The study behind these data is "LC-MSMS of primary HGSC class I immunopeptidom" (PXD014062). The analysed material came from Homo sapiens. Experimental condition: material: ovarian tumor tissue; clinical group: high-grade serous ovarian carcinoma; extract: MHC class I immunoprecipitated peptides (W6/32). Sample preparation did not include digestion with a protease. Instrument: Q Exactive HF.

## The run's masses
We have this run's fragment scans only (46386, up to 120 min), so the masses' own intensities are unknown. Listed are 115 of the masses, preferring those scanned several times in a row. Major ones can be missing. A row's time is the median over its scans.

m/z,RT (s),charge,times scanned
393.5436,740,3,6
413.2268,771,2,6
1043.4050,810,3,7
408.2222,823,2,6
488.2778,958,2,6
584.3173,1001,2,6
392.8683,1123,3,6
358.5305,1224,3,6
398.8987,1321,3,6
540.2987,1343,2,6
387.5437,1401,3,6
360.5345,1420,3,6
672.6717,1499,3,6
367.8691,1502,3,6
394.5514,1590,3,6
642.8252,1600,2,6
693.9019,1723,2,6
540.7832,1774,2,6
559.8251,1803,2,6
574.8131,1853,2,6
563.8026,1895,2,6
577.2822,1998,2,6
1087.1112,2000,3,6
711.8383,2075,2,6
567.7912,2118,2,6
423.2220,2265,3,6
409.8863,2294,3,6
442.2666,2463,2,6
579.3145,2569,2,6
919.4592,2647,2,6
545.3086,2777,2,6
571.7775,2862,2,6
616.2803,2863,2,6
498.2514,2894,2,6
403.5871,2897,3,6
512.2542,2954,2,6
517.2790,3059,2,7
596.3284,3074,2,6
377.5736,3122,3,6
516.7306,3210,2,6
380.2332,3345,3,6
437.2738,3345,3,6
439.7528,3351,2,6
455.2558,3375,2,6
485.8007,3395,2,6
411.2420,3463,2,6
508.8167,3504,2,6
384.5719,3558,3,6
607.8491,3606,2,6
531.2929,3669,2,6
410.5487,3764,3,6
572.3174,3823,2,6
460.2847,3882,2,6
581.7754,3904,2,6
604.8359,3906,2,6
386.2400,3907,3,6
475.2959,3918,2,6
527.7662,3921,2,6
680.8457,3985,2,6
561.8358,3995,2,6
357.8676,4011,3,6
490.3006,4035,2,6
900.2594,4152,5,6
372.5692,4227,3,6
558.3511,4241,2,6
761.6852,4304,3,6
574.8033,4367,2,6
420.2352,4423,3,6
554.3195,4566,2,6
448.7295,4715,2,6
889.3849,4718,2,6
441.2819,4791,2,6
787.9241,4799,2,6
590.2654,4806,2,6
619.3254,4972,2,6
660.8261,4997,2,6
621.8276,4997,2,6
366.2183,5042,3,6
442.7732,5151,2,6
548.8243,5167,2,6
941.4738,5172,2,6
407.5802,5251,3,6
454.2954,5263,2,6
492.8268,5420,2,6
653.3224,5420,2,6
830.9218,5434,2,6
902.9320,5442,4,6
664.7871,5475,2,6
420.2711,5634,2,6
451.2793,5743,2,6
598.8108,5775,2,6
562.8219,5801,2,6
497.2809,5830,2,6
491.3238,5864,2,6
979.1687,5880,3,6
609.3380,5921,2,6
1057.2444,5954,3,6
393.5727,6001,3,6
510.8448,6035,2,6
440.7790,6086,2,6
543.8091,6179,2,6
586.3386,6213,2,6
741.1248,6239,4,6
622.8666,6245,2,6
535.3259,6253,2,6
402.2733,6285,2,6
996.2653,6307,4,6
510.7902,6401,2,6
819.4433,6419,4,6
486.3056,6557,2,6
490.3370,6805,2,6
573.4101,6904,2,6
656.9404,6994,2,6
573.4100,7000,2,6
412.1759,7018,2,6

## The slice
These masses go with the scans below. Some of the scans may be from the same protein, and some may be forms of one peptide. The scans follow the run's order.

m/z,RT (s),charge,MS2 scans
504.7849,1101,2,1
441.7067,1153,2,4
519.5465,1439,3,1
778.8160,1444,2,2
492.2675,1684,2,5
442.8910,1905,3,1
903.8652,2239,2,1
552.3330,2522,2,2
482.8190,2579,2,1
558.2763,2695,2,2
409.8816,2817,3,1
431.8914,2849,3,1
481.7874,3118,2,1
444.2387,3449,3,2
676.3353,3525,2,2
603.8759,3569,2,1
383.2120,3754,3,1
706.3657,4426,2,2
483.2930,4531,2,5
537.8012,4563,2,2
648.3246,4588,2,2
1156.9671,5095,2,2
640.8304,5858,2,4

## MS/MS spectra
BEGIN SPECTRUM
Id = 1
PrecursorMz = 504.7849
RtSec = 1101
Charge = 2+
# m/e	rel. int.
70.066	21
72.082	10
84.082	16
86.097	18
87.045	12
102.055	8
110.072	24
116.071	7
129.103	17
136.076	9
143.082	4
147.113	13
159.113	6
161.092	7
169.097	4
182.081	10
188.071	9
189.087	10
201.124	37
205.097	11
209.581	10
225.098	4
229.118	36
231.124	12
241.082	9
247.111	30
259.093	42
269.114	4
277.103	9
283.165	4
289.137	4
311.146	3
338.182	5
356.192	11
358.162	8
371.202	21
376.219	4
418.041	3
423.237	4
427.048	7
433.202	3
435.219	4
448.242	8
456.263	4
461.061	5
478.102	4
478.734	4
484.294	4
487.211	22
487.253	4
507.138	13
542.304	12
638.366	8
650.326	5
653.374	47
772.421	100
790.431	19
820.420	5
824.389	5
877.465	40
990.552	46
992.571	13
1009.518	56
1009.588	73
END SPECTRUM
Rank 1: RVDGPKHSL
ID confidence: 0.99
Ion assignments:
y3 356.19
y4 484.29
y6 638.37
b3 371.20
b6 653.37
b7 790.43
b8 877.47
y2-H2O 201.12
y3-H2O 338.18
b7-H2O 772.42
P immonium 70.07
V immonium 72.08
K-NH3 immonium 84.08
L/I immonium 86.10
H immonium 110.07

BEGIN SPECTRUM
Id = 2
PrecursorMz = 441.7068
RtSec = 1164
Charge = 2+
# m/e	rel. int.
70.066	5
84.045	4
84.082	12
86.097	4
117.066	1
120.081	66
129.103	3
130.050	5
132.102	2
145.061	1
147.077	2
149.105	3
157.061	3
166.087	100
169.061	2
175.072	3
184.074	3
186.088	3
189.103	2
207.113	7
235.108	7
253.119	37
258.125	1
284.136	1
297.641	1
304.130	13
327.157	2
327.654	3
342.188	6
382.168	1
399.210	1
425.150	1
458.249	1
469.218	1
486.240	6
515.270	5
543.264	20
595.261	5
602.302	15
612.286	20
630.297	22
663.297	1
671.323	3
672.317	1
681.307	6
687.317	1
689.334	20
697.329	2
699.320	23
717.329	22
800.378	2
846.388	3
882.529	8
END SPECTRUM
Rank 1: GQRGSGSSF
ID confidence: 0.99
Ion assignments:
y1 166.09
y2 253.12
y7 697.33
b2 186.09
b3 342.19
b4 399.21
b5 486.24
b6 543.26
b7 630.30
b8 717.33
y2-H2O 235.11
b2-NH3 169.06
b5-NH3 469.22
b7-H2O 612.29
b8-H2O 699.32
a5 458.25
a6 515.27
a7 602.30
a8 689.33
internal GS-CO 117.07
internal GS 145.06
internal SS-CO 147.08
internal SS-H2O 157.06
internal SS 175.07
Q-NH3 immonium 84.05
F immonium 120.08

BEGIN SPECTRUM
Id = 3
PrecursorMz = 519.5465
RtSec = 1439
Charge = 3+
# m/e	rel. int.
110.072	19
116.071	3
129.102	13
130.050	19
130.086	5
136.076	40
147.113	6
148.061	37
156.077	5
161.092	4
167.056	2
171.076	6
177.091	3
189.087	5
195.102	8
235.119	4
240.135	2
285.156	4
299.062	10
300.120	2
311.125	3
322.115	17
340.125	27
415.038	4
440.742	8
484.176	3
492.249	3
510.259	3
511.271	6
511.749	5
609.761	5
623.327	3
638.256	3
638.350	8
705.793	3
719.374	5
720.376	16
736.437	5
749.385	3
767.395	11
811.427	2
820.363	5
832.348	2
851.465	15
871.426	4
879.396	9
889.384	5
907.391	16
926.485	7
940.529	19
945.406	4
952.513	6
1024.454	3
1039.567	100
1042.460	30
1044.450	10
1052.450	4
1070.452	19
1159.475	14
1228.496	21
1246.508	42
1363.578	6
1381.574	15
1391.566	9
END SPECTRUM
Rank 1: SDHPSGGSYRDSYE
ID confidence: 0.99
Ion assignments:
y1 148.06
y2 311.13
y6 832.35
b3 340.13
b7 638.26
b10 1044.45
b11 1159.48
b12 1246.51
y1-H2O 130.05
b3-H2O 322.12
b12-H2O 1228.50
b13-H2O 1391.57
H immonium 110.07
Y immonium 136.08

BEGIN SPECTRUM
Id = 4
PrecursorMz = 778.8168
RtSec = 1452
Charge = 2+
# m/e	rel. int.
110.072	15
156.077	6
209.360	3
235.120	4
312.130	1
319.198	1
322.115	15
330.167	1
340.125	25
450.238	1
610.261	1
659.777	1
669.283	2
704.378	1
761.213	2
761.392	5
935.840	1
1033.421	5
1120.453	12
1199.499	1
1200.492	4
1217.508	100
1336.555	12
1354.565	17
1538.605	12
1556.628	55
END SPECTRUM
Rank 1: SDHPSGGSYRDSYE
ID confidence: 0.90
Ion assignments:
y5 669.28
y9 1033.42
y10 1120.45
y11 1217.51
y12 1354.57
b3 340.13
y11-H2O 1199.50
y12-H2O 1336.56
b3-H2O 322.12
a3 312.13
parent 1556.63
internal HP 235.12
H immonium 110.07

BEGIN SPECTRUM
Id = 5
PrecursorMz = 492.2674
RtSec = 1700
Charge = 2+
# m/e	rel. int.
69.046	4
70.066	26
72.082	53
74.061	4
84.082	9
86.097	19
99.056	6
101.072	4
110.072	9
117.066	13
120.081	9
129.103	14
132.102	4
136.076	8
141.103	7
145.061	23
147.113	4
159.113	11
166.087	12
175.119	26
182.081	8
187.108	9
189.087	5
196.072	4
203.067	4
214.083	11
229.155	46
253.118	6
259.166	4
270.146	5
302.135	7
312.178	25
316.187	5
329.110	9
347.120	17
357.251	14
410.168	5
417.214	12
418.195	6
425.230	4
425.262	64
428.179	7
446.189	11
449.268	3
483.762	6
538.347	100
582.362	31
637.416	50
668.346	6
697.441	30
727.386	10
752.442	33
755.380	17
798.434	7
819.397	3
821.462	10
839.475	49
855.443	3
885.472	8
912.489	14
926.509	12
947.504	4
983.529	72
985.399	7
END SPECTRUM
Rank 1: GSSDVIIHR
ID confidence: 0.99
Ion assignments:
y1 175.12
y2 312.18
y3 425.26
y4 538.35
y5 637.42
y6 752.44
y7 839.48
y8 926.51
b2 145.06
b4 347.12
b5 446.19
y7-H2O 821.46
b3-H2O 214.08
b4-H2O 329.11
b5-H2O 428.18
a2 117.07
a5 418.20
parent 983.53
internal SD 203.07
internal SDV 302.14
V immonium 72.08
L/I immonium 86.10
H immonium 110.07

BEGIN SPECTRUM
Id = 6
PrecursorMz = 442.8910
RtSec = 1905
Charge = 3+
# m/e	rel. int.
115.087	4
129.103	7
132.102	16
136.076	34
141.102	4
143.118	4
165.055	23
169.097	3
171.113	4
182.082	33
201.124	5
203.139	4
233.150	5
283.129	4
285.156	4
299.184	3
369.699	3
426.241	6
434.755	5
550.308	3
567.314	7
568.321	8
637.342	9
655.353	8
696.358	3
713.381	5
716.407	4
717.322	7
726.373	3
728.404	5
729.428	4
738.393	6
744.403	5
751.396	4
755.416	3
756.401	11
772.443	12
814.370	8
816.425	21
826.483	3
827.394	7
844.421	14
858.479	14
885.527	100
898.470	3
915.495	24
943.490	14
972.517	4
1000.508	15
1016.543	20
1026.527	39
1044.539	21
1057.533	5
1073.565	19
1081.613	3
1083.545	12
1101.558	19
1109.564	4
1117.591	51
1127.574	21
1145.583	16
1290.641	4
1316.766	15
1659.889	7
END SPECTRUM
Rank 1: TQRRGNMVTTY
ID confidence: 0.99
Ion assignments:
y1 182.08
y2 283.13
b6 713.38
b7 844.42
b8 943.49
b9 1044.54
b10 1145.58
b6-NH3 696.36
b7-NH3 827.39
b9-H2O 1026.53
b10-H2O 1127.57
a7 816.43
a8 915.50
a9 1016.54
a10 1117.59
Y immonium 136.08

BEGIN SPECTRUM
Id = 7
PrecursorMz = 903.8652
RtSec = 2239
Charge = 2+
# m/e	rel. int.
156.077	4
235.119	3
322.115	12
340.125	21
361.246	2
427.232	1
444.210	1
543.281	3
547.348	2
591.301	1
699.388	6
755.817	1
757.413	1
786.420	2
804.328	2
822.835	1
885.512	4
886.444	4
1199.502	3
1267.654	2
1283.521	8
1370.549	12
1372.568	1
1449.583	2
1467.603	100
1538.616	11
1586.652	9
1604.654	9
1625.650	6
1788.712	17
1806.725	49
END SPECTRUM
Against scan 4, this peptide measures about 250.10 Da heavier. Shared peaks include that scan's b3. Shifted by that mass: that scan's y9 to 1283.52 (y11 here), y10 to 1370.55 (y12 here), y11 to 1467.60 (y13 here), y12 to 1604.65 (y14 here).
Rank 1: SDHPSGGSYRDSYESY
ID confidence: 0.90
Ion assignments:
y11 1283.52
y12 1370.55
y13 1467.60
y14 1604.65
b3 340.13
b14 1538.62
b15 1625.65
y13-H2O 1449.58
y14-H2O 1586.65
b3-H2O 322.12
b15-H2O(2+) 804.33
parent 1806.73
internal HP 235.12

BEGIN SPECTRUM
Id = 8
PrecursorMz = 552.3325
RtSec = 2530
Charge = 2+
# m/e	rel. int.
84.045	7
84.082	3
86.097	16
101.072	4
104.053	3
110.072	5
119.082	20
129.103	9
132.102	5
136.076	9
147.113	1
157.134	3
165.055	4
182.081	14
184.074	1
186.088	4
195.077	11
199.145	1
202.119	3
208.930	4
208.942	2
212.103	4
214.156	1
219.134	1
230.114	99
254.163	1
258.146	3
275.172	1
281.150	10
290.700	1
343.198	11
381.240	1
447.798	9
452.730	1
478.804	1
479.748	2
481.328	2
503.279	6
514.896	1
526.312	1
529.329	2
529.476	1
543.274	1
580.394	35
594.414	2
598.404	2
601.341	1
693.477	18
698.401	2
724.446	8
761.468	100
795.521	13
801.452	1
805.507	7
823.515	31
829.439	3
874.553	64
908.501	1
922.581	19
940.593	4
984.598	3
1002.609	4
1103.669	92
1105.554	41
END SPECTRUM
Rank 1: TQIPRKVVY
ID confidence: 0.99
Ion assignments:
y1 182.08
y2 281.15
y6 761.47
y6(2+) 381.24
y7 874.55
y8 1002.61
b2 230.11
b3 343.20
b6 724.45
b7 823.52
b8 922.58
b2-H2O 212.10
b7-H2O 805.51
a2 202.12
a7 795.52
internal VV 199.15
internal PR 254.16
internal PRKV 481.33
internal PRKVV 580.39
Q-NH3 immonium 84.05
K-NH3 immonium 84.08
L/I immonium 86.10
Q immonium 101.07
Y immonium 136.08

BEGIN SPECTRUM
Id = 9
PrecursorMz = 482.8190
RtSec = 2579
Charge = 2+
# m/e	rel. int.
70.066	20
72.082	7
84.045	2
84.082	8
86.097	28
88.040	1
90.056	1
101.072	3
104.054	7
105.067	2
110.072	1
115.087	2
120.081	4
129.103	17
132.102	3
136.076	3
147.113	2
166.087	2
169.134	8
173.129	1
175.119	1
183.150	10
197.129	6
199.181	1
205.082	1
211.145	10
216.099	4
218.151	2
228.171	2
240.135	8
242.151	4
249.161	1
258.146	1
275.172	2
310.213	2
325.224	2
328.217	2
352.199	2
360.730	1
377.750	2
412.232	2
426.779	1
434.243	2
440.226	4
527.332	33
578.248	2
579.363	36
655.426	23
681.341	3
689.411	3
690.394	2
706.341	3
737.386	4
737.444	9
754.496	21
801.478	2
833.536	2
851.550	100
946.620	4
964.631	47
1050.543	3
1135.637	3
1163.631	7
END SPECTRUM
Rank 1: LPVKPRAAL
ID confidence: 0.98
Ion assignments:
y1 132.10
y5 527.33
y6 655.43
y6(2+) 328.22
y7 754.50
y7(2+) 377.75
y8 851.55
b2 211.15
b3 310.21
b8 833.54
a2 183.15
parent 964.63
internal PV-CO 169.13
internal PV 197.13
internal VK 228.17
internal PVK 325.22
P immonium 70.07
V immonium 72.08
K-NH3 immonium 84.08
L/I immonium 86.10

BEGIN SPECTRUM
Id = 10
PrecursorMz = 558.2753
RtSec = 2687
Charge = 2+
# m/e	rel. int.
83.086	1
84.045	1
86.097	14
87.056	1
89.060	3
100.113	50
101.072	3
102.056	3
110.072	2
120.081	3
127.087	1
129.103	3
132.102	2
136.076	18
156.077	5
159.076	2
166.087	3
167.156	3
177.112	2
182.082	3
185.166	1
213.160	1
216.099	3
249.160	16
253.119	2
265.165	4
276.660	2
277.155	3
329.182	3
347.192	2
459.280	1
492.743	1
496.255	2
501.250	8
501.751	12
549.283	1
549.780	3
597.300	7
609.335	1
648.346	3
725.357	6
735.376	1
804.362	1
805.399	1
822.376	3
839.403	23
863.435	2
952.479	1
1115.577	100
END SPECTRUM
Rank 1: YLNQTSRSF
ID confidence: 0.99
Ion assignments:
y1 166.09
y2 253.12
y4 496.26
y5 597.30
y6 725.36
y7 839.40
y8 952.48
b2 277.16
b7 863.44
y7-NH3 822.38
b4-H2O 501.25
a2 249.16
Q-NH3 immonium 84.05
L/I immonium 86.10
N immonium 87.06
Q immonium 101.07
F immonium 120.08
Y immonium 136.08

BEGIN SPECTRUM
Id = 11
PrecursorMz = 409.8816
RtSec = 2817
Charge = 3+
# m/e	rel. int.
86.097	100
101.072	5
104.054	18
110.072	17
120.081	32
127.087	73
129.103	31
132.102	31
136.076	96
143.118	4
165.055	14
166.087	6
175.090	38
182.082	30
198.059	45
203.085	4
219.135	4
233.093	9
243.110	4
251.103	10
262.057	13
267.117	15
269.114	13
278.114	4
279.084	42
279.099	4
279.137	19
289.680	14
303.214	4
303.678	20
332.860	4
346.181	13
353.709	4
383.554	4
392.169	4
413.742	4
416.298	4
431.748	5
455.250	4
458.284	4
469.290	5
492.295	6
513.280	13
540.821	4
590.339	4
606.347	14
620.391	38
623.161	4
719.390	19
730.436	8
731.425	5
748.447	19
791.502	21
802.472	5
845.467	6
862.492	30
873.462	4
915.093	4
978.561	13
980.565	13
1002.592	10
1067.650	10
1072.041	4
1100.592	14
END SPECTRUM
Rank 1: AMYNQGFIRK
ID confidence: 0.99
Ion assignments:
y2 303.21
y3 416.30
y5 620.39
y6 748.45
y7 862.49
y7(2+) 431.75
y8(2+) 513.28
b2 203.09
y1-H2O 129.10
y6-NH3 731.43
y7-NH3 845.47
a2 175.09
L/I immonium 86.10
Q immonium 101.07
M immonium 104.05
F immonium 120.08
Y immonium 136.08

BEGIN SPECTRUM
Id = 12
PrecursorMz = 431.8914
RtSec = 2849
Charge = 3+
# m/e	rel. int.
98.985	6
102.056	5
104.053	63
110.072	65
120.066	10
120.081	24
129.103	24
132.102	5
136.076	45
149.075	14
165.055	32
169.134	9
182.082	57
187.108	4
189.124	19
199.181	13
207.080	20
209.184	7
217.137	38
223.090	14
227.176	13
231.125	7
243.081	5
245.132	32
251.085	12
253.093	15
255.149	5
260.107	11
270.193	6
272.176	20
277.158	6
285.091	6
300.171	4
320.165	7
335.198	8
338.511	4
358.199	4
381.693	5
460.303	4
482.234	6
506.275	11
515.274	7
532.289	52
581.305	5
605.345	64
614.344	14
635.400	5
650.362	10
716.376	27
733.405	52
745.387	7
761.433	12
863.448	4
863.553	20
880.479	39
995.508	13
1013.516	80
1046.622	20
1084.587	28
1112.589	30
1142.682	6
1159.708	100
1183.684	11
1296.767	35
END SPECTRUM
Rank 1: RLFDTKHDVY
ID confidence: 0.99
Ion assignments:
y1 182.08
y6(2+) 381.69
b2 270.19
b4 532.29
b6 761.43
b8 1013.52
b9 1112.59
b7-H2O 880.48
b8-H2O 995.51
a9 1084.59
internal DTKH 482.23
H immonium 110.07
F immonium 120.08
Y immonium 136.08

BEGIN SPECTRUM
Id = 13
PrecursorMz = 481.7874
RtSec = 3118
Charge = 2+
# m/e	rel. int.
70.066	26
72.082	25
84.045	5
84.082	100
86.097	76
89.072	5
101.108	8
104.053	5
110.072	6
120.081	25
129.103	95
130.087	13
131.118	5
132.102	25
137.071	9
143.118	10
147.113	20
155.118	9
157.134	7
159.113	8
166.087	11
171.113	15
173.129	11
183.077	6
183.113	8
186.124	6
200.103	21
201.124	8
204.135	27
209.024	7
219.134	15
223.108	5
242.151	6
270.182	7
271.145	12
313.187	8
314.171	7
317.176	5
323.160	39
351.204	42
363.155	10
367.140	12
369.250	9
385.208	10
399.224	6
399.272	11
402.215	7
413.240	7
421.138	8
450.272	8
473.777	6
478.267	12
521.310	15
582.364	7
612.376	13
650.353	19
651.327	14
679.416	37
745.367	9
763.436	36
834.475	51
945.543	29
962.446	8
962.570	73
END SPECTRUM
Rank 1: KALEAVFGK
ID confidence: 0.99
Ion assignments:
y1 147.11
y2 204.14
y3 351.20
y4 450.27
y5 521.31
y6 650.35
y7 763.44
y8 834.48
b6 612.38
y1-H2O 129.10
y1-NH3 130.09
y2-H2O 186.12
b2-NH3 183.11
a1 101.11
parent 962.57
internal ALE 314.17
internal ALEA 385.21
internal LEAV 413.24
V immonium 72.08
E-H2O immonium 84.05
K-NH3 immonium 84.08
L/I immonium 86.10
F immonium 120.08

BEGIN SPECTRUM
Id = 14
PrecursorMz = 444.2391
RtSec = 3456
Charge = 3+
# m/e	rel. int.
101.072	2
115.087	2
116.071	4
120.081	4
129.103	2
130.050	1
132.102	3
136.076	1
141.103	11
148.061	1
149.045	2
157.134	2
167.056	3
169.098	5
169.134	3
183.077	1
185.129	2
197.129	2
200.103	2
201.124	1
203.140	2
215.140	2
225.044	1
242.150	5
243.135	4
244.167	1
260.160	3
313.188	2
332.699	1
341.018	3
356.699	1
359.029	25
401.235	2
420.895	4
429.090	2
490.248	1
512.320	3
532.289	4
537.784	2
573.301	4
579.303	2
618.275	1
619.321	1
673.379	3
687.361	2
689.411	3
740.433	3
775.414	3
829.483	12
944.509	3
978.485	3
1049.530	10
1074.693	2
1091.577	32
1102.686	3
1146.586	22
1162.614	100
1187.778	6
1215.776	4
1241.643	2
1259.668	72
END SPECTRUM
Rank 1: APAFDRHFRTL
ID confidence: 0.99
Ion assignments:
y1 132.10
y5 673.38
y6 829.48
y7 944.51
y8 1091.58
y9 1162.61
y10 1259.67
b2 169.10
y2-H2O 215.14
y8-NH3(2+) 537.78
y9-NH3(2+) 573.30
a2 141.10
F immonium 120.08

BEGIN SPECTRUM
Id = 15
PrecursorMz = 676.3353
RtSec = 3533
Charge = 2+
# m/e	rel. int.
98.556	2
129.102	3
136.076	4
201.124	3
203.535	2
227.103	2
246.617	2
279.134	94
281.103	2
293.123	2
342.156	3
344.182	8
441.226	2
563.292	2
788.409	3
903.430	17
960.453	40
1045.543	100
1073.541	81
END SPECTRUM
Rank 1: RVYGSPQDGIPY
ID confidence: 0.90
Ion assignments:
y2 279.13
b5 563.29
b7 788.41
b8 903.43
b9 960.45
b10 1073.54
a10 1045.54
Y immonium 136.08

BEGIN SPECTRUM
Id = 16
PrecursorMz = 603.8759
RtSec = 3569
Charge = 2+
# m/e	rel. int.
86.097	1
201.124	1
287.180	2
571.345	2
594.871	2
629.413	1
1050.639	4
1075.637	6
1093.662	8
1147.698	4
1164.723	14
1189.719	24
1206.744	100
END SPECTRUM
Rank 1: RPRGLRPLEL
ID confidence: 0.60
Alternatives: something else [0.40]
Ion assignments:
y9 1050.64
b9 1075.64
parent-H2O(2+) 594.87
parent 1206.74
L/I immonium 86.10

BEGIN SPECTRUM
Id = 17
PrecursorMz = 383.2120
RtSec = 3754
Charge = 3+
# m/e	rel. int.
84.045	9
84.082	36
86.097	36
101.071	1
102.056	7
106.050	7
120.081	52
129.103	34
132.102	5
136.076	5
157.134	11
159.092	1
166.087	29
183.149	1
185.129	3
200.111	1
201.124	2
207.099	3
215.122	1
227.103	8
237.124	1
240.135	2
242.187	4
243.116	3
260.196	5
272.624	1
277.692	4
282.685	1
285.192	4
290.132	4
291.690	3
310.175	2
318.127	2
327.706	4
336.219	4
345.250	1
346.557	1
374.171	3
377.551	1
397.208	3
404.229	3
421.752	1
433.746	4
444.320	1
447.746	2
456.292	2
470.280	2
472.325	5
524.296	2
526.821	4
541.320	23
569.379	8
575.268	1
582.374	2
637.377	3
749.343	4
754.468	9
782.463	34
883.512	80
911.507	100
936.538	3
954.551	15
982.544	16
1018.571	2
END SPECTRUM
Rank 1: RLRDLQEAF
ID confidence: 0.99
Ion assignments:
y1 166.09
y2 237.12
b4 541.32
b5(2+) 327.71
b6 782.46
b7 911.51
b8 982.54
b4-NH3 524.30
b5-NH3 637.38
b7-NH3(2+) 447.75
a6 754.47
a7 883.51
a8 954.55
E-H2O immonium 84.05
L/I immonium 86.10
Q immonium 101.07
E immonium 102.06
F immonium 120.08

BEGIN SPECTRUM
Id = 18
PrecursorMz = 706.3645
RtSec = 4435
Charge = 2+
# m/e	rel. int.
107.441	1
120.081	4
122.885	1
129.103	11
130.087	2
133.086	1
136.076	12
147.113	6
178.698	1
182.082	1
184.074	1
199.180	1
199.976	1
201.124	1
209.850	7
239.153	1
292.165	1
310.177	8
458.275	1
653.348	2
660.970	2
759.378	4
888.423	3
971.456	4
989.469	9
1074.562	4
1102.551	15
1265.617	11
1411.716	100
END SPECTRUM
Rank 1: RTSIWDETLYK
ID confidence: 0.99
Ion assignments:
y1 147.11
y2 310.18
y5 653.35
b4 458.28
b6 759.38
b7 888.42
b8 989.47
b9 1102.55
b10 1265.62
y1-H2O 129.10
y1-NH3 130.09
y2-H2O 292.17
b8-H2O 971.46
a9 1074.56
parent 1411.72
Y immonium 136.08

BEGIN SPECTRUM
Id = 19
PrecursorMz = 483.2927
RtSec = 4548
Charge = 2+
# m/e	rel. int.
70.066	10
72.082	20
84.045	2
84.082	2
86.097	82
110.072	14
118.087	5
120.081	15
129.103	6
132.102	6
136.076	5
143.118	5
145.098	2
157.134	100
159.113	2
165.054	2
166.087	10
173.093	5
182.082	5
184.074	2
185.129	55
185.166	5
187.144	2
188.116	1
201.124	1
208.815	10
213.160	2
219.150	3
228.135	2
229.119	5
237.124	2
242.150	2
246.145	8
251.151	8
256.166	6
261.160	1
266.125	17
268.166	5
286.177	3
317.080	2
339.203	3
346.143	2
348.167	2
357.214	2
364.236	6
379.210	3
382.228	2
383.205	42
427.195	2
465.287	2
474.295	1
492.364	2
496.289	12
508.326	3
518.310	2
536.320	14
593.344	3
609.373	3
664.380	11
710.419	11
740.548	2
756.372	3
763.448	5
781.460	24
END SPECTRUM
Rank 1: ALATLIHQV
ID confidence: 0.99
Ion assignments:
y1 118.09
y2 246.15
y3 383.21
y4 496.29
y5 609.37
y6 710.42
y7 781.46
b2 185.13
b3 256.17
b4 357.21
y2-H2O 228.14
y2-NH3 229.12
y7-H2O 763.45
y7-H2O(2+) 382.23
b4-H2O 339.20
a2 157.13
internal AT-CO 145.10
internal AT 173.09
internal IH 251.15
internal HQ 266.13
internal LAT-H2O 268.17
internal LAT 286.18
internal LIH 364.24
internal IHQ 379.21
V immonium 72.08
Q-NH3 immonium 84.05
L/I immonium 86.10
H immonium 110.07

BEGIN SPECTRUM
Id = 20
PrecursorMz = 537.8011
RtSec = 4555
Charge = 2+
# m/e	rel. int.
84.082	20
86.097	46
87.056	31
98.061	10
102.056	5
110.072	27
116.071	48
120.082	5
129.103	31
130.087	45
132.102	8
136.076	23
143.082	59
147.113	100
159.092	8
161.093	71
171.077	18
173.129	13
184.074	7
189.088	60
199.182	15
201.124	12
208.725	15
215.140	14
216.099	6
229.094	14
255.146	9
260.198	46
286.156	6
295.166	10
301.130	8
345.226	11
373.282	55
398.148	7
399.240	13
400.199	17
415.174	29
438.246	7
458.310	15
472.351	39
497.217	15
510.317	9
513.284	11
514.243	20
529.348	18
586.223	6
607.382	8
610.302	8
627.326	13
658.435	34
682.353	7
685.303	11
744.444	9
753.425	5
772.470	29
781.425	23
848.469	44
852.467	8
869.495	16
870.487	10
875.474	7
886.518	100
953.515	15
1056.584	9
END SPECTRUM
Rank 1: STNNWVLIK
ID confidence: 0.99
Ion assignments:
y1 147.11
y2 260.20
y3 373.28
y4 472.35
y5 658.44
y6 772.47
y7 886.52
b2 189.09
y1-H2O 129.10
y1-NH3 130.09
y7-NH3 869.50
b2-H2O 171.08
b5-NH3 586.22
b6-NH3 685.30
a2 161.09
internal TN 216.10
internal NN 229.09
internal WV 286.16
internal NW 301.13
internal WVL 399.24
internal NWV 400.20
internal NNW 415.17
internal NWVL 513.28
internal NNWV 514.24
K-NH3 immonium 84.08
L/I immonium 86.10
N immonium 87.06
W immonium 159.09

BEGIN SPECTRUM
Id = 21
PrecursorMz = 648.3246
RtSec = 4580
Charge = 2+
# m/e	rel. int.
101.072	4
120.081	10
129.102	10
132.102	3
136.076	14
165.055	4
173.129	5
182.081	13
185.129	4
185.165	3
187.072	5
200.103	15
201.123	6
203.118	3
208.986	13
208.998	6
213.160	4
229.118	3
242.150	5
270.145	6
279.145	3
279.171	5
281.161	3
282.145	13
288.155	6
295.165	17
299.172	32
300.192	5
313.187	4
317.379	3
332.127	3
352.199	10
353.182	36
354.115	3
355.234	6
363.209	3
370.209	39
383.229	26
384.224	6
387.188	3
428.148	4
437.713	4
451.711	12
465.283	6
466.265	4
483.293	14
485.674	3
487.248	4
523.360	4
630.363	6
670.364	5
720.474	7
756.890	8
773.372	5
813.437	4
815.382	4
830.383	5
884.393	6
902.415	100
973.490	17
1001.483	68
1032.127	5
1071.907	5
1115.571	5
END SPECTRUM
Rank 1: TQRNGICEVLY
ID confidence: 0.99
Ion assignments:
y1 182.08
y2 295.17
b5(2+) 279.15
b6 670.36
b7 773.37
b7(2+) 387.19
b8 902.42
b8(2+) 451.71
b9 1001.48
a9 973.49
internal CEV 332.13
Q immonium 101.07
Y immonium 136.08

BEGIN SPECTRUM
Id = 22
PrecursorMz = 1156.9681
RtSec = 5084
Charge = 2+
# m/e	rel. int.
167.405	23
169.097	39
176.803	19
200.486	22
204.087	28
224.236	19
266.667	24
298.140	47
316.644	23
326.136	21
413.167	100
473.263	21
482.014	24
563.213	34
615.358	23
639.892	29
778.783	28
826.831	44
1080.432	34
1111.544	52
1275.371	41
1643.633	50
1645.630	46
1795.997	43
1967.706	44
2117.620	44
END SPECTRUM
Rank 1: PAEDWAGLDEDEDAHVWEDN
ID confidence: 0.90
Ion assignments:
y4 563.21
y14 1643.63
b2 169.10
b3 298.14
b4 413.17

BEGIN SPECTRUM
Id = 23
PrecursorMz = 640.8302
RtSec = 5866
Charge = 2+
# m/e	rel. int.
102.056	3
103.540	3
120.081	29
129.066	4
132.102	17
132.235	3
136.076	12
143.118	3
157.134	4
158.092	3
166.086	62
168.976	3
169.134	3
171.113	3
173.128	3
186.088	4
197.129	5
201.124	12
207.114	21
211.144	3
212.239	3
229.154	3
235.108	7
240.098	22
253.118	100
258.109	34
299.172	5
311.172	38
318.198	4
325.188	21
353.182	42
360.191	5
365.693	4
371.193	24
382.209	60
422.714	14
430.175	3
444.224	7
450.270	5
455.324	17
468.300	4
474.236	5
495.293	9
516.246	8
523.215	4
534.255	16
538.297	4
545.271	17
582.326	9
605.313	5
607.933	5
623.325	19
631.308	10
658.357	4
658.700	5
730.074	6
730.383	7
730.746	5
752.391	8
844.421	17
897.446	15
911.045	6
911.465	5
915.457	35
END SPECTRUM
Rank 1: EQIYPVNAISF
ID confidence: 0.99
Ion assignments:
y1 166.09
y2 253.12
b2 258.11
b3 371.19
b4 534.26
b5 631.31
b6 730.38
b7 844.42
b8 915.46
y2-H2O 235.11
b2-H2O 240.10
b3-H2O 353.18
b4-H2O 516.25
b8-H2O 897.45
a1 102.06
internal NA-CO 158.09
internal PV-CO 169.13
internal IS-CO 173.13
internal NA 186.09
internal PV 197.13
internal IS 201.12
internal NAI 299.17
internal PVN 311.17
internal YPV 360.19
internal PVNA 382.21
internal YPVN 474.24
internal PVNAI 495.29
internal PVNAIS 582.33
F immonium 120.08
Y immonium 136.08

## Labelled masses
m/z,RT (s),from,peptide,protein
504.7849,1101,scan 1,RVDGPKHSL,RRAGA
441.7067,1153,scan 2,GQRGSGSSF,DNAJB9
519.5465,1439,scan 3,SDHPSGGSYRDSYE,RBMX (or a close relative)
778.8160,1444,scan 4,SDHPSGGSYRDSYE,RBMX (or a close relative)
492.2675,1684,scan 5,GSSDVIIHR,PHRF1
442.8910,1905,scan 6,TQRRGNMVTTY,DNAJB9
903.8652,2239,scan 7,SDHPSGGSYRDSYESY,RBMX (or a close relative)
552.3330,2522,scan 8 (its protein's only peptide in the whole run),TQIPRKVVY,PACS1 (rests on one peptide)
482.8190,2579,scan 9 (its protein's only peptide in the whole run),LPVKPRAAL,RASSF7 (rests on one peptide)
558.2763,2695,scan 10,YLNQTSRSF,FDFT1
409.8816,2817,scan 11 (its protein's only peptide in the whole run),AMYNQGFIRK,NDUFA10 (rests on one peptide)
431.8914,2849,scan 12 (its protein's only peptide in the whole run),RLFDTKHDVY,RIPK4 (rests on one peptide)
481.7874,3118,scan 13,KALEAVFGK,RBMX
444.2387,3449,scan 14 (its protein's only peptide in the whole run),APAFDRHFRTL,SYNJ1 (rests on one peptide)
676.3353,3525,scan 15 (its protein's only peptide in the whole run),RVYGSPQDGIPY,PNKD (rests on one peptide)
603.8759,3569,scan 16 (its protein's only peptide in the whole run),RPRGLRPLEL (uncertain),"SPINDOC, if the peptide is right (rests on one peptide)"
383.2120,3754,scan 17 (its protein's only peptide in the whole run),RLRDLQEAF,CHMP7 (rests on one peptide)
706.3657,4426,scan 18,RTSIWDETLYK,RRAGA (or a close relative)
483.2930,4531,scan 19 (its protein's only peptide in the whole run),ALATLIHQV,COPS7A (rests on one peptide)
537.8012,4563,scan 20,STNNWVLIK,AP3D1
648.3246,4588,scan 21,TQRNGICEVLY,AP3D1
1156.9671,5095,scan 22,PAEDWAGLDEDEDAHVWEDN,SEM1
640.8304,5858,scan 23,EQIYPVNAISF,BUB3

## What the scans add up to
- Scans 1 and 18: 2 peptides of Ras-related GTP-binding protein A (RRAGA, Q7L523). These scans cover residues 161-171 and 302-310 of its 313 residues. 1 of the peptides could also come from a close relative.
- Scans 2 and 6: 2 peptides of DnaJ homolog subfamily B member 9 (DNAJB9, Q9UBS3). These scans cover residues 99-107 and 207-217 of its 223 residues.
- Scans 3, 4, 7 and 13: 3 peptides of RNA-binding motif protein, X chromosome (RBMX, P38159). These scans cover residues 22-30 and 273-288 of its 391 residues. 2 of the peptides could also come from a close relative.
- Scans 20 and 21: 2 peptides of AP-3 complex subunit delta-1 (AP3D1, O14617). These scans cover residues 232-240 and 473-483 of its 1153 residues.